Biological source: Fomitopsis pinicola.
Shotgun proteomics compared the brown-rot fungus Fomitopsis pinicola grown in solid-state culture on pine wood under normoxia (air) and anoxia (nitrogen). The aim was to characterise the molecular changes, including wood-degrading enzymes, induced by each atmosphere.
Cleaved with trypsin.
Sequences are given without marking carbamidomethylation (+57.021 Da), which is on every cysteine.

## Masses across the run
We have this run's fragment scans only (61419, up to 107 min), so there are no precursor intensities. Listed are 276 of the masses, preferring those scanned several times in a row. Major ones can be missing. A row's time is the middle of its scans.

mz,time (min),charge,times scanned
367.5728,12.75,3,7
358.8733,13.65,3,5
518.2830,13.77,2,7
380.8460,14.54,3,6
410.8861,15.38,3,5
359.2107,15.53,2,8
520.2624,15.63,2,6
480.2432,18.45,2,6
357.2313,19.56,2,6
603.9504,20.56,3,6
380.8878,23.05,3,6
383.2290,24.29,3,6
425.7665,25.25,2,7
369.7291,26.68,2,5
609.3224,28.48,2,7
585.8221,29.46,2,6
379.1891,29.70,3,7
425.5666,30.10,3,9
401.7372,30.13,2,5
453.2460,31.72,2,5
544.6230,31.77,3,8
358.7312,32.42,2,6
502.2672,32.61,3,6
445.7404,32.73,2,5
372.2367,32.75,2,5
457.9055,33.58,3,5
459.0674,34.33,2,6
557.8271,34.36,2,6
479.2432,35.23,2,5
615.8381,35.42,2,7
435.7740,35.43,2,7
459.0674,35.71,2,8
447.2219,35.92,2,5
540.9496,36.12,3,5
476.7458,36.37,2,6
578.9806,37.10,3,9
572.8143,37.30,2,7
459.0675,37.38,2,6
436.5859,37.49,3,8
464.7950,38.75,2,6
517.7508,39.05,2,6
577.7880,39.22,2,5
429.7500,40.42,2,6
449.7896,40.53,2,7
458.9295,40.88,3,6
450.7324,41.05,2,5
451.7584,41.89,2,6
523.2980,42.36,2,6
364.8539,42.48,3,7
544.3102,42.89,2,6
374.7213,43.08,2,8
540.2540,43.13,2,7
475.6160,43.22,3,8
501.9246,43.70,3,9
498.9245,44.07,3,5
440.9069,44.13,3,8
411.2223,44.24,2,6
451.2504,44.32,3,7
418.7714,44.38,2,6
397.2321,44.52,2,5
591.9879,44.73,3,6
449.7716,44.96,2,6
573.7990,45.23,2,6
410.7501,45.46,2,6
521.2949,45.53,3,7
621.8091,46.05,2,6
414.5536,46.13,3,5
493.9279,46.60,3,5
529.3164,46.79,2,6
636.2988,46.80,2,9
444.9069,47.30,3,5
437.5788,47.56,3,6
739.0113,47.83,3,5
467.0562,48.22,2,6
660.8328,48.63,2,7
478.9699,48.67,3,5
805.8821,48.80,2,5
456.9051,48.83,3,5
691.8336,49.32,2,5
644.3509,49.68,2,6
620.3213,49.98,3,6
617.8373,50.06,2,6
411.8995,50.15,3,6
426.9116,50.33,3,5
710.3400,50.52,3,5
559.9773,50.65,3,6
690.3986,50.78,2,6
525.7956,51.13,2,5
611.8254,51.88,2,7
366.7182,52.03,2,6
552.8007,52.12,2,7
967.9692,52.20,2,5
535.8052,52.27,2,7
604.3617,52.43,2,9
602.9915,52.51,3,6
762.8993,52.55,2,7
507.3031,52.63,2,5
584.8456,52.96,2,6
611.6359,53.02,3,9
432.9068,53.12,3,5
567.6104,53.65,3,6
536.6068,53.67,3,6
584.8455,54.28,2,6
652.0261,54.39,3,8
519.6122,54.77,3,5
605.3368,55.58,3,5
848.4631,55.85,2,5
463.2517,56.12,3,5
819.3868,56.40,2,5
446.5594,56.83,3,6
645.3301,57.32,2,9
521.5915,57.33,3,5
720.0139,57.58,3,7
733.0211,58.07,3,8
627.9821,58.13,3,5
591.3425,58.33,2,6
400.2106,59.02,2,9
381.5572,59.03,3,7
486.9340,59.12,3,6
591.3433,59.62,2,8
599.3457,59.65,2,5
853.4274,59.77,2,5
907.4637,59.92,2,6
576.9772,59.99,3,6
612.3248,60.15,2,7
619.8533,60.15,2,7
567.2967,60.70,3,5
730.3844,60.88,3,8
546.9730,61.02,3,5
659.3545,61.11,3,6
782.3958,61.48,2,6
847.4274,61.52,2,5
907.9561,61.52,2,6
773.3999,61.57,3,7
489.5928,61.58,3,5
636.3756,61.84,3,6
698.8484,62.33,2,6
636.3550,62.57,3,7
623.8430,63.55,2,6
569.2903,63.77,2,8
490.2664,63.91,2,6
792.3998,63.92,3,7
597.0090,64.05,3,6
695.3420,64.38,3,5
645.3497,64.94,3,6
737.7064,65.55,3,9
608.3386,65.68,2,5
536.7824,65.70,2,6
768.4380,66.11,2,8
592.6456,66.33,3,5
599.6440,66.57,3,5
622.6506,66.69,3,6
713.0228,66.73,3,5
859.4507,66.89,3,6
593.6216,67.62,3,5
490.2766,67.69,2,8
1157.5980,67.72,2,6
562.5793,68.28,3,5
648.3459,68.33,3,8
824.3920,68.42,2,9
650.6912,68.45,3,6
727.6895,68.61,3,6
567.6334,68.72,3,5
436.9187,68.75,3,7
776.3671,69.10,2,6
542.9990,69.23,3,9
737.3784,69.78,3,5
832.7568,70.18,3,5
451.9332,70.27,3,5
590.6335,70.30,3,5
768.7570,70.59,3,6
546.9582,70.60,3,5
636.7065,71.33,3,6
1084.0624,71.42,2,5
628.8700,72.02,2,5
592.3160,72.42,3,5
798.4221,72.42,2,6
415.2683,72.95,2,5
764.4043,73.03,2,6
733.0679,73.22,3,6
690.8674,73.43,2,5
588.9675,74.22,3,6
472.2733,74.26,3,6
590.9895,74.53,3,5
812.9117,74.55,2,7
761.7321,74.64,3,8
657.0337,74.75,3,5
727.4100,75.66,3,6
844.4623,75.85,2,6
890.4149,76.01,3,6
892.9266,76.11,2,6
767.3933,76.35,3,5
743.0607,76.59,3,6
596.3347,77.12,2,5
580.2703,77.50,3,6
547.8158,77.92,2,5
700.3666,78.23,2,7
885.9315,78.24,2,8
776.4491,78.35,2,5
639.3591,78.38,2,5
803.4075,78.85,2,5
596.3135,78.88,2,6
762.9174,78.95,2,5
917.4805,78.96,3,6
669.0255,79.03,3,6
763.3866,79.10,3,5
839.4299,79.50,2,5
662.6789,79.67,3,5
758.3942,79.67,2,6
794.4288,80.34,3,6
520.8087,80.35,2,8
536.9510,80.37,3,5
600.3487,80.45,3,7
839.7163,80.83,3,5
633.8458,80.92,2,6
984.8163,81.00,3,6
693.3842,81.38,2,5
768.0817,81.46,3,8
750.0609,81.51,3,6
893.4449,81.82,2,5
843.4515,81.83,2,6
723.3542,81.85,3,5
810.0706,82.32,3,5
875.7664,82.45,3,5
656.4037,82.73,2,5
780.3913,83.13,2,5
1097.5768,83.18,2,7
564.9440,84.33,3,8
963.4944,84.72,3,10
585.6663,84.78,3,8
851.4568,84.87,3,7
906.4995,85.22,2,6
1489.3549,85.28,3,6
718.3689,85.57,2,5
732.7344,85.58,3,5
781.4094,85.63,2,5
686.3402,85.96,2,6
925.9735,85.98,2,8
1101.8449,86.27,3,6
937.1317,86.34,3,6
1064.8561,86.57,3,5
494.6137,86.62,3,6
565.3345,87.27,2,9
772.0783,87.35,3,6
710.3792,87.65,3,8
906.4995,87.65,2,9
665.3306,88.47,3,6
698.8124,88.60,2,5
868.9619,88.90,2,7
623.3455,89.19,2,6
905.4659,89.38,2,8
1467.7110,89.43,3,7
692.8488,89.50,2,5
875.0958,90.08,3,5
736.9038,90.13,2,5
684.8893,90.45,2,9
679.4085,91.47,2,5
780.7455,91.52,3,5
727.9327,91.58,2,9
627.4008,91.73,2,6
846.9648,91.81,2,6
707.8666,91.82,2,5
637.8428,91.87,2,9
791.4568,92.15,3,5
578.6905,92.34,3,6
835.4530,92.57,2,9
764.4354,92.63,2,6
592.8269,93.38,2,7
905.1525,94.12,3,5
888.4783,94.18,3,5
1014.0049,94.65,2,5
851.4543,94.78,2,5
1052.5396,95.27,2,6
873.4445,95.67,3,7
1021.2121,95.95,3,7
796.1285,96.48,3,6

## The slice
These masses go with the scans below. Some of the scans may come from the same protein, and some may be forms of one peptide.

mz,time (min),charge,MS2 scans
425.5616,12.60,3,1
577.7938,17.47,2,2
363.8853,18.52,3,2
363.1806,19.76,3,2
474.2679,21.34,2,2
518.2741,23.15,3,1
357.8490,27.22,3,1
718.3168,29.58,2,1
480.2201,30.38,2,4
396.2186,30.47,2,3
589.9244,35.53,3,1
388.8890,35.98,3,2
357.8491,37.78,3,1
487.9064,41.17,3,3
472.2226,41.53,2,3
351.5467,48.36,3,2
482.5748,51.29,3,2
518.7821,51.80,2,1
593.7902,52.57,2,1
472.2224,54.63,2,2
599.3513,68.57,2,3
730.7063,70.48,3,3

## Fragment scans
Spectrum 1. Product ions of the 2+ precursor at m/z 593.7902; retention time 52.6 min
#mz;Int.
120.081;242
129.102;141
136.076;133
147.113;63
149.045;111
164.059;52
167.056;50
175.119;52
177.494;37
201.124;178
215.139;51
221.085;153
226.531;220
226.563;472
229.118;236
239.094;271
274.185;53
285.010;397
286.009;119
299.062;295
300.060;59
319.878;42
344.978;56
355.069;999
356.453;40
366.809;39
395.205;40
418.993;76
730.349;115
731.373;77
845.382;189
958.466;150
Explained peaks:
120.081	immonium F
229.118	b2
845.382	y7
201.124	a2
958.466	y8
136.076	immonium Y
730.349	y6
175.119	y1
395.205	y3
Matches:
1. VEIDTFSGYR [99%]

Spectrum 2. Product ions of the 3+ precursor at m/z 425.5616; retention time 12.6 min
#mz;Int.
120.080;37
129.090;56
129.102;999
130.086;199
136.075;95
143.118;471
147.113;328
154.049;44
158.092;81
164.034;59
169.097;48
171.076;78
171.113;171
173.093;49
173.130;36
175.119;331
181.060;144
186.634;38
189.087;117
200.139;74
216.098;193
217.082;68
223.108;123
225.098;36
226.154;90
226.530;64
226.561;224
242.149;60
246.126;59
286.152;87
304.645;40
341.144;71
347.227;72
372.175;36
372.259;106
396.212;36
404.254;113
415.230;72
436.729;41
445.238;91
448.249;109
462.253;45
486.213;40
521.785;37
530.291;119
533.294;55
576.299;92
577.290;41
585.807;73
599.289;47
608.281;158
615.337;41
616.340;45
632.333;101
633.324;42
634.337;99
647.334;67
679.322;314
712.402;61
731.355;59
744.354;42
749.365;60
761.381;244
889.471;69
Explained peaks:
129.102	y1-H2O
147.113	y1
761.381	y7
130.086	y1-NH3
216.098	b2
530.291	y10²⁺
576.299	y5
445.238	y8²⁺
585.807	y11-NH3²⁺
347.227	y3
889.471	y8
647.334	y6
462.253	y4
744.354	y7-NH3
436.729	y8-NH3²⁺
521.785	y10-NH3²⁺
Matches:
1. SQGLKNANDSLK [99%]
Another precursor seems to contribute: AKTNLDTEGTVK/3 at m/z 426.23, with b2 200.139, b4 415.230, y5 533.294, y6 634.337, y7 749.365

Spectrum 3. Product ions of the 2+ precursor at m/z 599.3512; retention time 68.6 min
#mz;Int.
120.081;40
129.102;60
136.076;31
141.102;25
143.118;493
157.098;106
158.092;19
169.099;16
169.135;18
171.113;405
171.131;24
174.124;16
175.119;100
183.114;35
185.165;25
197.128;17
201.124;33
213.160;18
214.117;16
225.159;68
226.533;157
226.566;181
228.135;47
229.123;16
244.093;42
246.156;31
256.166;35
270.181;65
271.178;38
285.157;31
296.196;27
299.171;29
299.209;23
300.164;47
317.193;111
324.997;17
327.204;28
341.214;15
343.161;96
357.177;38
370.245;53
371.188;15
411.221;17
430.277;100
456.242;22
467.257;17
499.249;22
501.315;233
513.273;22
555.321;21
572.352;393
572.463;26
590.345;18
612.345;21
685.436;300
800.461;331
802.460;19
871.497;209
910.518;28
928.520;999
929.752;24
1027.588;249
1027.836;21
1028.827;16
Explained peaks:
928.520	y10
143.118	a2
171.113	b2
572.352	y6
800.461	y8
685.436	y7
1027.588	y11
501.315	y5
871.497	y9
317.193	y3
157.098	int(VG)
430.277	y4
175.119	y1
343.161	int(VGAD)
270.181	b3
129.102	int(VG-CO)
228.135	int(VGA)
300.164	y3-NH3
244.093	int(GAD)
357.177	int(GADL)
256.166	int(LAA)
246.156	y2
910.518	y10-H2O
327.204	b4
185.165	int(IV-CO)
299.209	a4
555.321	y6-NH3
158.092	y1-NH3
213.160	int(IV)
590.345	prec-H2O²⁺
Matches:
1. GIVGADLAAIAAR [99%]

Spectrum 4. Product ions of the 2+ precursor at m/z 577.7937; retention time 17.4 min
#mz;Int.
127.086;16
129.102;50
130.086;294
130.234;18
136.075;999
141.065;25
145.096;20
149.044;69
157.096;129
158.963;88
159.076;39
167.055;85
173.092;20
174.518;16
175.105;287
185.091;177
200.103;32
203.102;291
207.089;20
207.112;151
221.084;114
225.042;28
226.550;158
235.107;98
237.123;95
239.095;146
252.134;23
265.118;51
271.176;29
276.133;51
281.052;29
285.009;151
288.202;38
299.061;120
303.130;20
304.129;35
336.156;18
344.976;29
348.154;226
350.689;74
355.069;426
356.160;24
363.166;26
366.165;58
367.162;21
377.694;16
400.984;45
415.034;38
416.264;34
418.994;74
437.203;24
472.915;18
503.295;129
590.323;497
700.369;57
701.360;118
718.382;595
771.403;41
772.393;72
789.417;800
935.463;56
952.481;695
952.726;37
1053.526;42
Explained peaks:
136.075	immonium Y
789.417	y7
952.481	y8
718.382	y6
590.323	y5
203.102	b2
175.105	a2
348.154	b3-H2O
185.091	b2-H2O
207.112	int(YA-CO)
503.295	y4
701.360	y6-NH3
235.107	int(YA)
237.123	int(TY-CO)
350.689	y6-H2O²⁺
772.393	y7-NH3
366.165	b3
700.369	y6-H2O
935.463	y8-NH3
265.118	int(TY)
1053.526	y9
771.403	y7-H2O
288.202	y2
416.264	y3
200.103	int(AQ)
271.176	y2-NH3
363.166	int(YAQ)
437.203	b4
303.130	int(QSS)
336.156	int(TYA)
Matches:
1. TTYAQSSQIR [99%]

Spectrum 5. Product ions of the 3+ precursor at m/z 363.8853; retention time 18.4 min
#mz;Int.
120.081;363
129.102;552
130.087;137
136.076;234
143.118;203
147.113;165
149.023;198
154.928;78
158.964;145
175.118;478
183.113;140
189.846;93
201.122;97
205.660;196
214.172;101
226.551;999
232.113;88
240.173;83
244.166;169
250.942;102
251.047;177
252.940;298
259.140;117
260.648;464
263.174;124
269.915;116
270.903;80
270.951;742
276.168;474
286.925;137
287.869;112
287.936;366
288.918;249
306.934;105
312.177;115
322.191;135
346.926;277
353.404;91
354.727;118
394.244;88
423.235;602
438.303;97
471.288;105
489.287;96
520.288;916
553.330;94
Explained peaks:
520.288	y4
423.235	y3
129.102	b2²⁺
175.118	y1
276.168	y2
260.648	y4²⁺
120.081	immonium F
259.140	y2-NH3
438.303	b4-NH3
553.330	b5-NH3
240.173	b2-NH3
Matches:
1. KKVVDPFTR [99%]

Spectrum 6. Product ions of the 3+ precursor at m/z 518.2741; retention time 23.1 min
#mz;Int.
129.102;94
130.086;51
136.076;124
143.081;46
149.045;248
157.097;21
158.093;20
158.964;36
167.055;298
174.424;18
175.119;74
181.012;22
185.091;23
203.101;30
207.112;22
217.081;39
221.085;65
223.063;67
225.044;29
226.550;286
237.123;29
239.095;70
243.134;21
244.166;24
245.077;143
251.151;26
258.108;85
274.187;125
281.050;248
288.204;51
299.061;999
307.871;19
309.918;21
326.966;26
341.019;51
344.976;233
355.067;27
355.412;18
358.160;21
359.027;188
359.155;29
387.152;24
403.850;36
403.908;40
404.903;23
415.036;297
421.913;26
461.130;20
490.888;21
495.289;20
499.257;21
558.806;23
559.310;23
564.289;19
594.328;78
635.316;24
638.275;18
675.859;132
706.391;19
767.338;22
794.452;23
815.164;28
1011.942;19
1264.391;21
Explained peaks:
675.859	y11²⁺
136.076	immonium Y
594.328	y10²⁺
175.119	y1
288.204	y2
203.101	b2
185.091	b2-H2O
559.310	y9²⁺ M+1
558.806	y9²⁺
158.093	y1-NH3
Matches:
1. TTYAQSSQIREIR [90%]

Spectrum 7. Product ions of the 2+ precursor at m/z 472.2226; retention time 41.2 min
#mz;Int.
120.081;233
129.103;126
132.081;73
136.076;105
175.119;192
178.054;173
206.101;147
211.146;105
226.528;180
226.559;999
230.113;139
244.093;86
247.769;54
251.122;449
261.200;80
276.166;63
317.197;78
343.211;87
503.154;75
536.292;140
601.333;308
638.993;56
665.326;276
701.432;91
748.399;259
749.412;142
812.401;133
Explained peaks:
251.122	a2
601.333	y5-CH4SO
665.326	y5
748.399	y6-CH4SO
120.081	immonium F
175.119	y1
536.292	y4
812.401	y6
276.166	y2
Matches:
1. MFEIM[Oxidation]TR [99%]

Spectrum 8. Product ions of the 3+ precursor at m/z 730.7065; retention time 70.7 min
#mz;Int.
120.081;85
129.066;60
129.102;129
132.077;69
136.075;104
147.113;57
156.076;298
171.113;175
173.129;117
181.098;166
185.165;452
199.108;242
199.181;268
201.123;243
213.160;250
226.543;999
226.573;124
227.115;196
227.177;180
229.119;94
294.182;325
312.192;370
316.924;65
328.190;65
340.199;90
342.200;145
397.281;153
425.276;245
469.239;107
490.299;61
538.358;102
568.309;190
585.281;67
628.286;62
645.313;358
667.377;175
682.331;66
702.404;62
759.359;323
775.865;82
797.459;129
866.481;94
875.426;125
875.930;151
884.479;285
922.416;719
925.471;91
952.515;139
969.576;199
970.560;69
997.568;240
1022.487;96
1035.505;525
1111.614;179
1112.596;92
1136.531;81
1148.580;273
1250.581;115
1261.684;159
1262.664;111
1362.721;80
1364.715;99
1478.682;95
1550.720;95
Explained peaks:
185.165	a2
213.160	b2
875.930	y15²⁺ M+1
342.200	b3
129.102	y1-H2O
875.426	y15²⁺
1250.581	y10
1022.487	y8
1478.682	y12
120.081	immonium F
1136.531	y9
682.331	y11²⁺
147.113	y1
Matches:
1. IVEVSLADLNNDEEQAFRK [90%]
Another precursor seems to contribute: ILIREGDSINQGDLVVEIAH/3 at m/z 731.06, with y1 156.076, y2 227.115, b2 227.177, y3 340.199, y4 469.239, y5 568.309, y6 667.377, b8 884.479, b9 997.568, b10 1111.614

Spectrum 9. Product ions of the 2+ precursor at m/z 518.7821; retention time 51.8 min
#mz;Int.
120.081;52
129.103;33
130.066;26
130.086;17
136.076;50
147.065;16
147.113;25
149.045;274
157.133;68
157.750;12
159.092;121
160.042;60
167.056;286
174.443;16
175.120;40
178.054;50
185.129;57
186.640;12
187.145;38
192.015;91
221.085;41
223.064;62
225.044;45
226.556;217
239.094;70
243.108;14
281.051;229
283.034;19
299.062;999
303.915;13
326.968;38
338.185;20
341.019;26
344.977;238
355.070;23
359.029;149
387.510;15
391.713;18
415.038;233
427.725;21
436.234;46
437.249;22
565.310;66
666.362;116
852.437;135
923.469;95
Explained peaks:
852.437	y6
159.092	immonium W
666.362	y5
923.469	y7
157.133	a2
565.310	y4
185.129	b2
136.076	immonium Y
175.120	y1
437.249	y3
338.185	y2
Matches:
1. IAWTQVYR [99%]

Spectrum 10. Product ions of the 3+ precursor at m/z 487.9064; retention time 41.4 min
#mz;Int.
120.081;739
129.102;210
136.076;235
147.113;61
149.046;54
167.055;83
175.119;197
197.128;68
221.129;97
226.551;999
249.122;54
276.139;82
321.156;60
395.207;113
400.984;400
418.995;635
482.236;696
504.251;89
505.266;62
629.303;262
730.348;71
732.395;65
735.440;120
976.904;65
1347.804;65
Relative to scan 1, the neutral mass is about 275.13 Da heavier. Shared peaks include scan 1's y1, y3 and y6. Moved by the same mass: that scan's b2 to 504.251 (b4 here).
Explained peaks:
120.081	immonium F
482.236	y4
629.303	y5
136.076	immonium Y
175.119	y1
395.207	y3
221.129	int(TF-CO)
504.251	b4
276.139	b2
730.348	y6
321.156	y2-NH3
249.122	int(TF)
Matches:
1. M[Oxidation]KVEIDTFSGYR [99%]

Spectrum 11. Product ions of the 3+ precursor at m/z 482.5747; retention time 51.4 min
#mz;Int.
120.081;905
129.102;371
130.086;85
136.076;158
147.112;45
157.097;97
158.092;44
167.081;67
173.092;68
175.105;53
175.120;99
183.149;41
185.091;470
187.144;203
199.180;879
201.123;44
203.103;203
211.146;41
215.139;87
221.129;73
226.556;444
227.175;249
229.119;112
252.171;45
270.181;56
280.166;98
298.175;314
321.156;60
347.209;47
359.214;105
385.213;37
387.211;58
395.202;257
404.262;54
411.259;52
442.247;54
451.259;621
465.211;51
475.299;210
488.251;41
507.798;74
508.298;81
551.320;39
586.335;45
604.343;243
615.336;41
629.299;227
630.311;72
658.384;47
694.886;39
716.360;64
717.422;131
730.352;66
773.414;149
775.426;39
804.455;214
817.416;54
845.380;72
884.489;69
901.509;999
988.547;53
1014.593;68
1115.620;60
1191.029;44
Compared with scan 10, the neutral mass is about 16.00 Da lighter. The peaks in common include that scan's y1, y3, y5 and y6. Moved by the same mass: that scan's b4 to 488.251.
Explained peaks:
120.081	immonium F
395.202	y3
629.299	y5
136.076	immonium Y
359.214	b3
175.120	y1
845.380	y7
730.352	y6
716.360	b6
321.156	y2-NH3
817.416	b7
465.211	y4-NH3
158.092	y1-NH3
488.251	b4
Matches:
1. MKVEIDTFSGYR [99%]
Another precursor seems to contribute: LLTTLPSLEATRK/3 at m/z 481.62, with y1 147.112, b2 227.175, y3 404.262, y4 475.299, y5 604.343, y6 717.422, y7 804.455, y8 901.509, y9 1014.593

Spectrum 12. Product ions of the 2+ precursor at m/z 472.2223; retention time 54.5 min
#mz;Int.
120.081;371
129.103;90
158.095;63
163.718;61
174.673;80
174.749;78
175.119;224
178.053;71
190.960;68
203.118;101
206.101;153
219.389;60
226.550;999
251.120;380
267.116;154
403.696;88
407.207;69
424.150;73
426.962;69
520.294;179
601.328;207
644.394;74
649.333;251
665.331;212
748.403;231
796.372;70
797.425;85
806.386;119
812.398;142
Explained peaks:
120.081	immonium F
649.333	y5
175.119	y1
520.294	y4
267.116	a2
424.150	b3
407.207	y3
158.095	y1-NH3
Matches:
1. M[Oxidation]FEIMTR [99%]

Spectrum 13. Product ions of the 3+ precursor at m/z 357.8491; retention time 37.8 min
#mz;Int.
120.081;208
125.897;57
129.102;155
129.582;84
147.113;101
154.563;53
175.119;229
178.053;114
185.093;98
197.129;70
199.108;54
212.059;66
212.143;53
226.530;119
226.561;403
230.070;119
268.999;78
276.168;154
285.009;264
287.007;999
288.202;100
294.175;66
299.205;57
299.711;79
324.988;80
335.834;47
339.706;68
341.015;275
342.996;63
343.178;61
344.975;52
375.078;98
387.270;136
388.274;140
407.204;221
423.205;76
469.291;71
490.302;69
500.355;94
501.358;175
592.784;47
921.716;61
Explained peaks:
175.119	y1
407.204	y3
120.081	immonium F
276.168	y2
129.582	y2-H2O²⁺
423.205	b3
Matches:
1. KM[Oxidation]FEIMTR [65%]
2. KMFEIM[Oxidation]TR [35%]
Localization is not certain.

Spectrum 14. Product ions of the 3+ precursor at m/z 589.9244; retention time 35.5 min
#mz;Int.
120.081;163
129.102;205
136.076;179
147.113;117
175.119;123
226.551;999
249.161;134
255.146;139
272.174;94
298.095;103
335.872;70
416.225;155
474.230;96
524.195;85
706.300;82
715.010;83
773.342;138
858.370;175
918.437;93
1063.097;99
Explained peaks:
129.102	y1-H2O
858.370	y8
120.081	immonium F
773.342	b6
147.113	y1
298.095	b2
Matches:
1. HCLTNFHGMSFSSDK [90%]

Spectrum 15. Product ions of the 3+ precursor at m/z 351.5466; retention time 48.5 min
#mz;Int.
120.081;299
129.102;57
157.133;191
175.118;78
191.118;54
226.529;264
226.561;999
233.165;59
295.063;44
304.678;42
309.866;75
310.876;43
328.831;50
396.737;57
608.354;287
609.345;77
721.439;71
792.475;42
Explained peaks:
120.081	immonium F
608.354	y5
175.118	y1
721.439	y6
233.165	a2
396.737	y7²⁺
792.475	y7
304.678	y5²⁺
Matches:
1. LFAIGFTKR [99%]

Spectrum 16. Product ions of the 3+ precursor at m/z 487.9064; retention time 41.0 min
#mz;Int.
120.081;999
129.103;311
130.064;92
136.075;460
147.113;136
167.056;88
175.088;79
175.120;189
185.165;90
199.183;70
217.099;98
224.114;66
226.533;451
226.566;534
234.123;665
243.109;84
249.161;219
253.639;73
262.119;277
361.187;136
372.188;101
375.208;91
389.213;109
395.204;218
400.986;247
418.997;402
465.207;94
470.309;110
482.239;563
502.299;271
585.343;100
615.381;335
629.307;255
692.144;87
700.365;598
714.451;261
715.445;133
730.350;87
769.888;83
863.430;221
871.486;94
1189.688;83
Same precursor as scan 10 and at about the same time. Shared peaks include scan 10's y1, y3, y4, y5 and y6.
Explained peaks:
120.081	immonium F
482.239	y4
136.075	immonium Y
629.307	y5
395.204	y3
175.120	y1
465.207	y4-NH3
375.208	b3
730.350	y6
Matches:
1. M[Oxidation]KVEIDTFSGYR [99%]
Another precursor seems to contribute: NFVIINQK/2 at m/z 488.28, with y1 147.113, b2 262.119, b3 361.187, y3 389.213, y4 502.299, y5 615.381, y6 714.451

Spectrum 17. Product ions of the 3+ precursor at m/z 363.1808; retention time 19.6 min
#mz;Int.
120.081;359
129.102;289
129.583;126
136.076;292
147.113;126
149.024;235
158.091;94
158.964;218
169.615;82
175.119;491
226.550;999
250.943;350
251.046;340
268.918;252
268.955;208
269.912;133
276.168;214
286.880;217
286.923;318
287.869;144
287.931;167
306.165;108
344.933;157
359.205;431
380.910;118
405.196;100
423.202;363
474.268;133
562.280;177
Explained peaks:
175.119	y1
359.205	y3-CH4SO
423.202	b3
120.081	immonium F
276.168	y2
129.583	y2-H2O²⁺
405.196	b3-H2O
158.091	y1-NH3
Matches:
1. KM[Oxidation]FEIM[Oxidation]TR [90%]

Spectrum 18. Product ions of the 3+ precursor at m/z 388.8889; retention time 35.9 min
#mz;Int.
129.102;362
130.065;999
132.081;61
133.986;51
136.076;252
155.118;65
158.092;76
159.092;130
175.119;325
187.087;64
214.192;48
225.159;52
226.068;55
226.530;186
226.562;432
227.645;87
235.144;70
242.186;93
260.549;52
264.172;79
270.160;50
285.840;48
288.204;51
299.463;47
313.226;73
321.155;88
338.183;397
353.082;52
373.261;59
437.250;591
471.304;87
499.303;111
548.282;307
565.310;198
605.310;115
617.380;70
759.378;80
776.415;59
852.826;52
Against scan 9, this peptide measures about 128.10 Da heavier. Recurring here: scan 9's y1, y2, y3 and y4. Shifted by that mass: scan 9's b2 to 313.226 (b3 here).
Explained peaks:
437.250	y3
338.183	y2
175.119	y1
548.282	y4-NH3
136.076	immonium Y
565.310	y4
159.092	immonium W
499.303	b4
242.186	b2
321.155	y2-NH3
471.304	a4
158.092	y1-NH3
313.226	b3
225.159	b2-NH3
214.192	a2
Matches:
1. KIAWTQVYR [99%]

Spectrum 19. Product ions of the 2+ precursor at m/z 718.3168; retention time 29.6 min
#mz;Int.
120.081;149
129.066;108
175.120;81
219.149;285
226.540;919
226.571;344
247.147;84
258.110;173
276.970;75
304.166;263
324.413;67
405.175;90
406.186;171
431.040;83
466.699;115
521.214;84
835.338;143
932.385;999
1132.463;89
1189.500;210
Explained peaks:
932.385	y9
219.149	a2
304.166	b3
1189.500	y12
258.110	int(GAE)
406.186	y3
120.081	immonium F
835.338	y8
466.699	y9²⁺
129.066	int(GA)
405.175	int(FGAE)
1132.463	y11
247.147	b2
521.214	y4
175.120	y1
Matches:
1. VFGAEPAGADDCAR [99%]

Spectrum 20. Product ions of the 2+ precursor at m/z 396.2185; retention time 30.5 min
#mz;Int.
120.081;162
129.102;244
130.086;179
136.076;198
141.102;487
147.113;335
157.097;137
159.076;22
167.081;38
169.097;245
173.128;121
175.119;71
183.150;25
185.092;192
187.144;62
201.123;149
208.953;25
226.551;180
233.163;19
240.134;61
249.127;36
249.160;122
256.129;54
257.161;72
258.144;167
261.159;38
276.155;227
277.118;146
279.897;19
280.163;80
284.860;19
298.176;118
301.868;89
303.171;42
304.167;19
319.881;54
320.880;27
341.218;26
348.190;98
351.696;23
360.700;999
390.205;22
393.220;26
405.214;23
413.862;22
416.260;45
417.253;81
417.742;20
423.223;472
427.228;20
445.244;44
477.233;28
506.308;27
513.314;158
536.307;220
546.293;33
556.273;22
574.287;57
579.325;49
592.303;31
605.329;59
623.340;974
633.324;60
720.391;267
Explained peaks:
360.700	y6²⁺
623.340	y5
141.102	a2
423.223	y3
147.113	y1
720.391	y6
169.097	b2
129.102	y1-H2O
276.155	y2
536.307	y4
185.092	int(PS)
130.086	y1-NH3
258.144	y2-H2O
120.081	immonium F
201.123	int(SI)
277.118	int(FE)
157.097	int(PS-CO)
173.128	int(SI-CO)
298.176	int(PSI)
348.190	int(SIF)
280.163	int(PSI-H2O)
605.329	y5-H2O
574.287	int(PSIFE)
256.129	b3
445.244	int(PSIF)
303.171	y5-H2O²⁺
261.159	int(IF)
167.081	int(PS-H2O)
477.233	int(SIFE)
405.214	y3-H2O
351.696	y6-H2O²⁺
390.205	int(IFE)
233.163	int(IF-CO)
Matches:
1. APSIFEK [99%]

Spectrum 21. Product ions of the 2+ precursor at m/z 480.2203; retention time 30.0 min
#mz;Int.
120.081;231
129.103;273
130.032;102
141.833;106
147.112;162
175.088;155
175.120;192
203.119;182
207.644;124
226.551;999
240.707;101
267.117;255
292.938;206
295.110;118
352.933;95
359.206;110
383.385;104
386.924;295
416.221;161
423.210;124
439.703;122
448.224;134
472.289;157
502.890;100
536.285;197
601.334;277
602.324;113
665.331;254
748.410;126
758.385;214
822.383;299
Relative to scan 7, this peptide measures about 16.00 Da heavier. Recurring here: that scan's y1, y4 and y5.
Explained peaks:
601.334	y5-CH4SO
267.117	a2
665.331	y5
120.081	immonium F
536.285	y4
175.120	y1
472.289	y4-CH4SO
448.224	prec-CH4SO²⁺
423.210	y3
295.110	b2
359.206	y3-CH4SO
Matches:
1. M[Oxidation]FEIM[Oxidation]TR [99%]

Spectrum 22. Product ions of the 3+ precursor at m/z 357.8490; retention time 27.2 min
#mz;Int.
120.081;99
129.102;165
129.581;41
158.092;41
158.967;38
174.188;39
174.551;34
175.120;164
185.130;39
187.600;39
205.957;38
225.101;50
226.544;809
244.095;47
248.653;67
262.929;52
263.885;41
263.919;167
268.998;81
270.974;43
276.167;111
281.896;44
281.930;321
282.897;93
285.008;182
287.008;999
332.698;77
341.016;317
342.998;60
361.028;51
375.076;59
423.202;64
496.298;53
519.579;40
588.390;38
Explained peaks:
175.120	y1
276.167	y2
120.081	immonium F
423.202	y3
129.581	y2-H2O²⁺
158.092	y1-NH3
Matches:
1. KMFEIM[Oxidation]TR [85%]
2. something unlisted [15%]

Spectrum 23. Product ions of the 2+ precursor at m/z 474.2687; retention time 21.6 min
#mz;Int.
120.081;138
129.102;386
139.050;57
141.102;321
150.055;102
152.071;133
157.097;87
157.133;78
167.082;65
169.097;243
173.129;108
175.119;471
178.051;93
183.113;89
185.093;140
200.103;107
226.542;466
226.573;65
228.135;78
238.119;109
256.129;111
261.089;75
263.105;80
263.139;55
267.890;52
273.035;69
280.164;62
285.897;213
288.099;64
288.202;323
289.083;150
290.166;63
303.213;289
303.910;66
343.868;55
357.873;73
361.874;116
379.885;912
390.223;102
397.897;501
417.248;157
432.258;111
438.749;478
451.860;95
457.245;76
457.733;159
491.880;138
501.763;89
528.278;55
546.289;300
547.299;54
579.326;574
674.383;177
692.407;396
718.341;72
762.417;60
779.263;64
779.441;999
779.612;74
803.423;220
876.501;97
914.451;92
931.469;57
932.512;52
Relative to scan 20, the neutral mass is about 156.10 Da heavier. Recurring here: scan 20's b2 and b3. Moved by the same mass: scan 20's y1 to 303.213 (y2 here), y2 to 432.258 (y3 here), y3 to 579.326 (y4 here), y4 to 692.407 (y5 here), y5 to 779.441 (y6 here).
Explained peaks:
779.441	y6
579.326	y4
438.749	y7²⁺
175.119	y1
692.407	y5
141.102	a2
303.213	y2
169.097	b2
185.093	int(PS)
120.081	immonium F
432.258	y3
256.129	b3
238.119	b3-H2O
390.223	y6²⁺
876.501	y7
157.097	int(PS-CO)
228.135	a3
167.082	int(PS-H2O)
290.166	y4²⁺
762.417	y6-NH3
Matches:
1. APSIFEKR [99%]

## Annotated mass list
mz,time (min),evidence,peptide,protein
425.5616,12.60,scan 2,SQGLKNANDSLK,RPS1
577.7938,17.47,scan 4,TTYAQSSQIR,RPS1
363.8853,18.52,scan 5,KKVVDPFTR,RPS1
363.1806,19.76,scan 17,KM[Oxidation]FEIM[Oxidation]TR,RPS1
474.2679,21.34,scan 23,APSIFEKR,RPS1
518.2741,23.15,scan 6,TTYAQSSQIREIR,RPS1
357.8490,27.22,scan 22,KMFEIM[Oxidation]TR,RPS1
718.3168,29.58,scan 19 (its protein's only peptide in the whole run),VFGAEPAGADDCAR,Tryptophan synthase beta chain-like PALP domain-containing protein (S8E756) (rests on one peptide)
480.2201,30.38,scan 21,M[Oxidation]FEIM[Oxidation]TR,RPS1
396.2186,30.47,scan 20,APSIFEK,RPS1
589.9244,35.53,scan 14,HCLTNFHGMSFSSDK,RPS1
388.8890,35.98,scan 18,KIAWTQVYR,Large ribosomal subunit protein eL24-related N-terminal domain-containing protein (A0A165RFI9)
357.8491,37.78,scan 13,KM[Oxidation]FEIMTR (site uncertain),RPS1
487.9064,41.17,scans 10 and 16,M[Oxidation]KVEIDTFSGYR,Large ribosomal subunit protein eL24-related N-terminal domain-containing protein (A0A165RFI9)
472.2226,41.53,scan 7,MFEIM[Oxidation]TR,RPS1
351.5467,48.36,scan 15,LFAIGFTKR,RPS1
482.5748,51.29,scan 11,MKVEIDTFSGYR,Large ribosomal subunit protein eL24-related N-terminal domain-containing protein (A0A165RFI9)
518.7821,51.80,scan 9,IAWTQVYR,Large ribosomal subunit protein eL24-related N-terminal domain-containing protein (A0A165RFI9)
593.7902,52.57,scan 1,VEIDTFSGYR,Large ribosomal subunit protein eL24-related N-terminal domain-containing protein (A0A165RFI9)
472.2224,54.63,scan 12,M[Oxidation]FEIMTR,RPS1
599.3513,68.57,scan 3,GIVGADLAAIAAR,Large ribosomal subunit protein eL24-related N-terminal domain-containing protein (A0A165RFI9)
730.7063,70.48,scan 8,IVEVSLADLNNDEEQAFRK,RPS1

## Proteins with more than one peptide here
- Scans 1, 3, 9, 10, 11, 16 and 18: 5 peptides of Large ribosomal subunit protein eL24-related N-terminal domain-containing protein (DAEQUDRAFT_708342, A0A165RFI9, Daedalea quercina). These scans cover residues 1-12, 48-56 and 81-93 of its 150 residues.
- Scans 2, 4, 5, 6, 7, 8, 12, 13, 14, 15, 17, 20, 21, 22 and 23: 11 peptides of Small ribosomal subunit protein eS1 (RPS1, S8DW07, Fomitopsis schrenkii). These scans cover residues 28-36, 44-51, 61-72, 75-93, 105-119, 147-155, 163-175 and 177-184 of its 266 residues.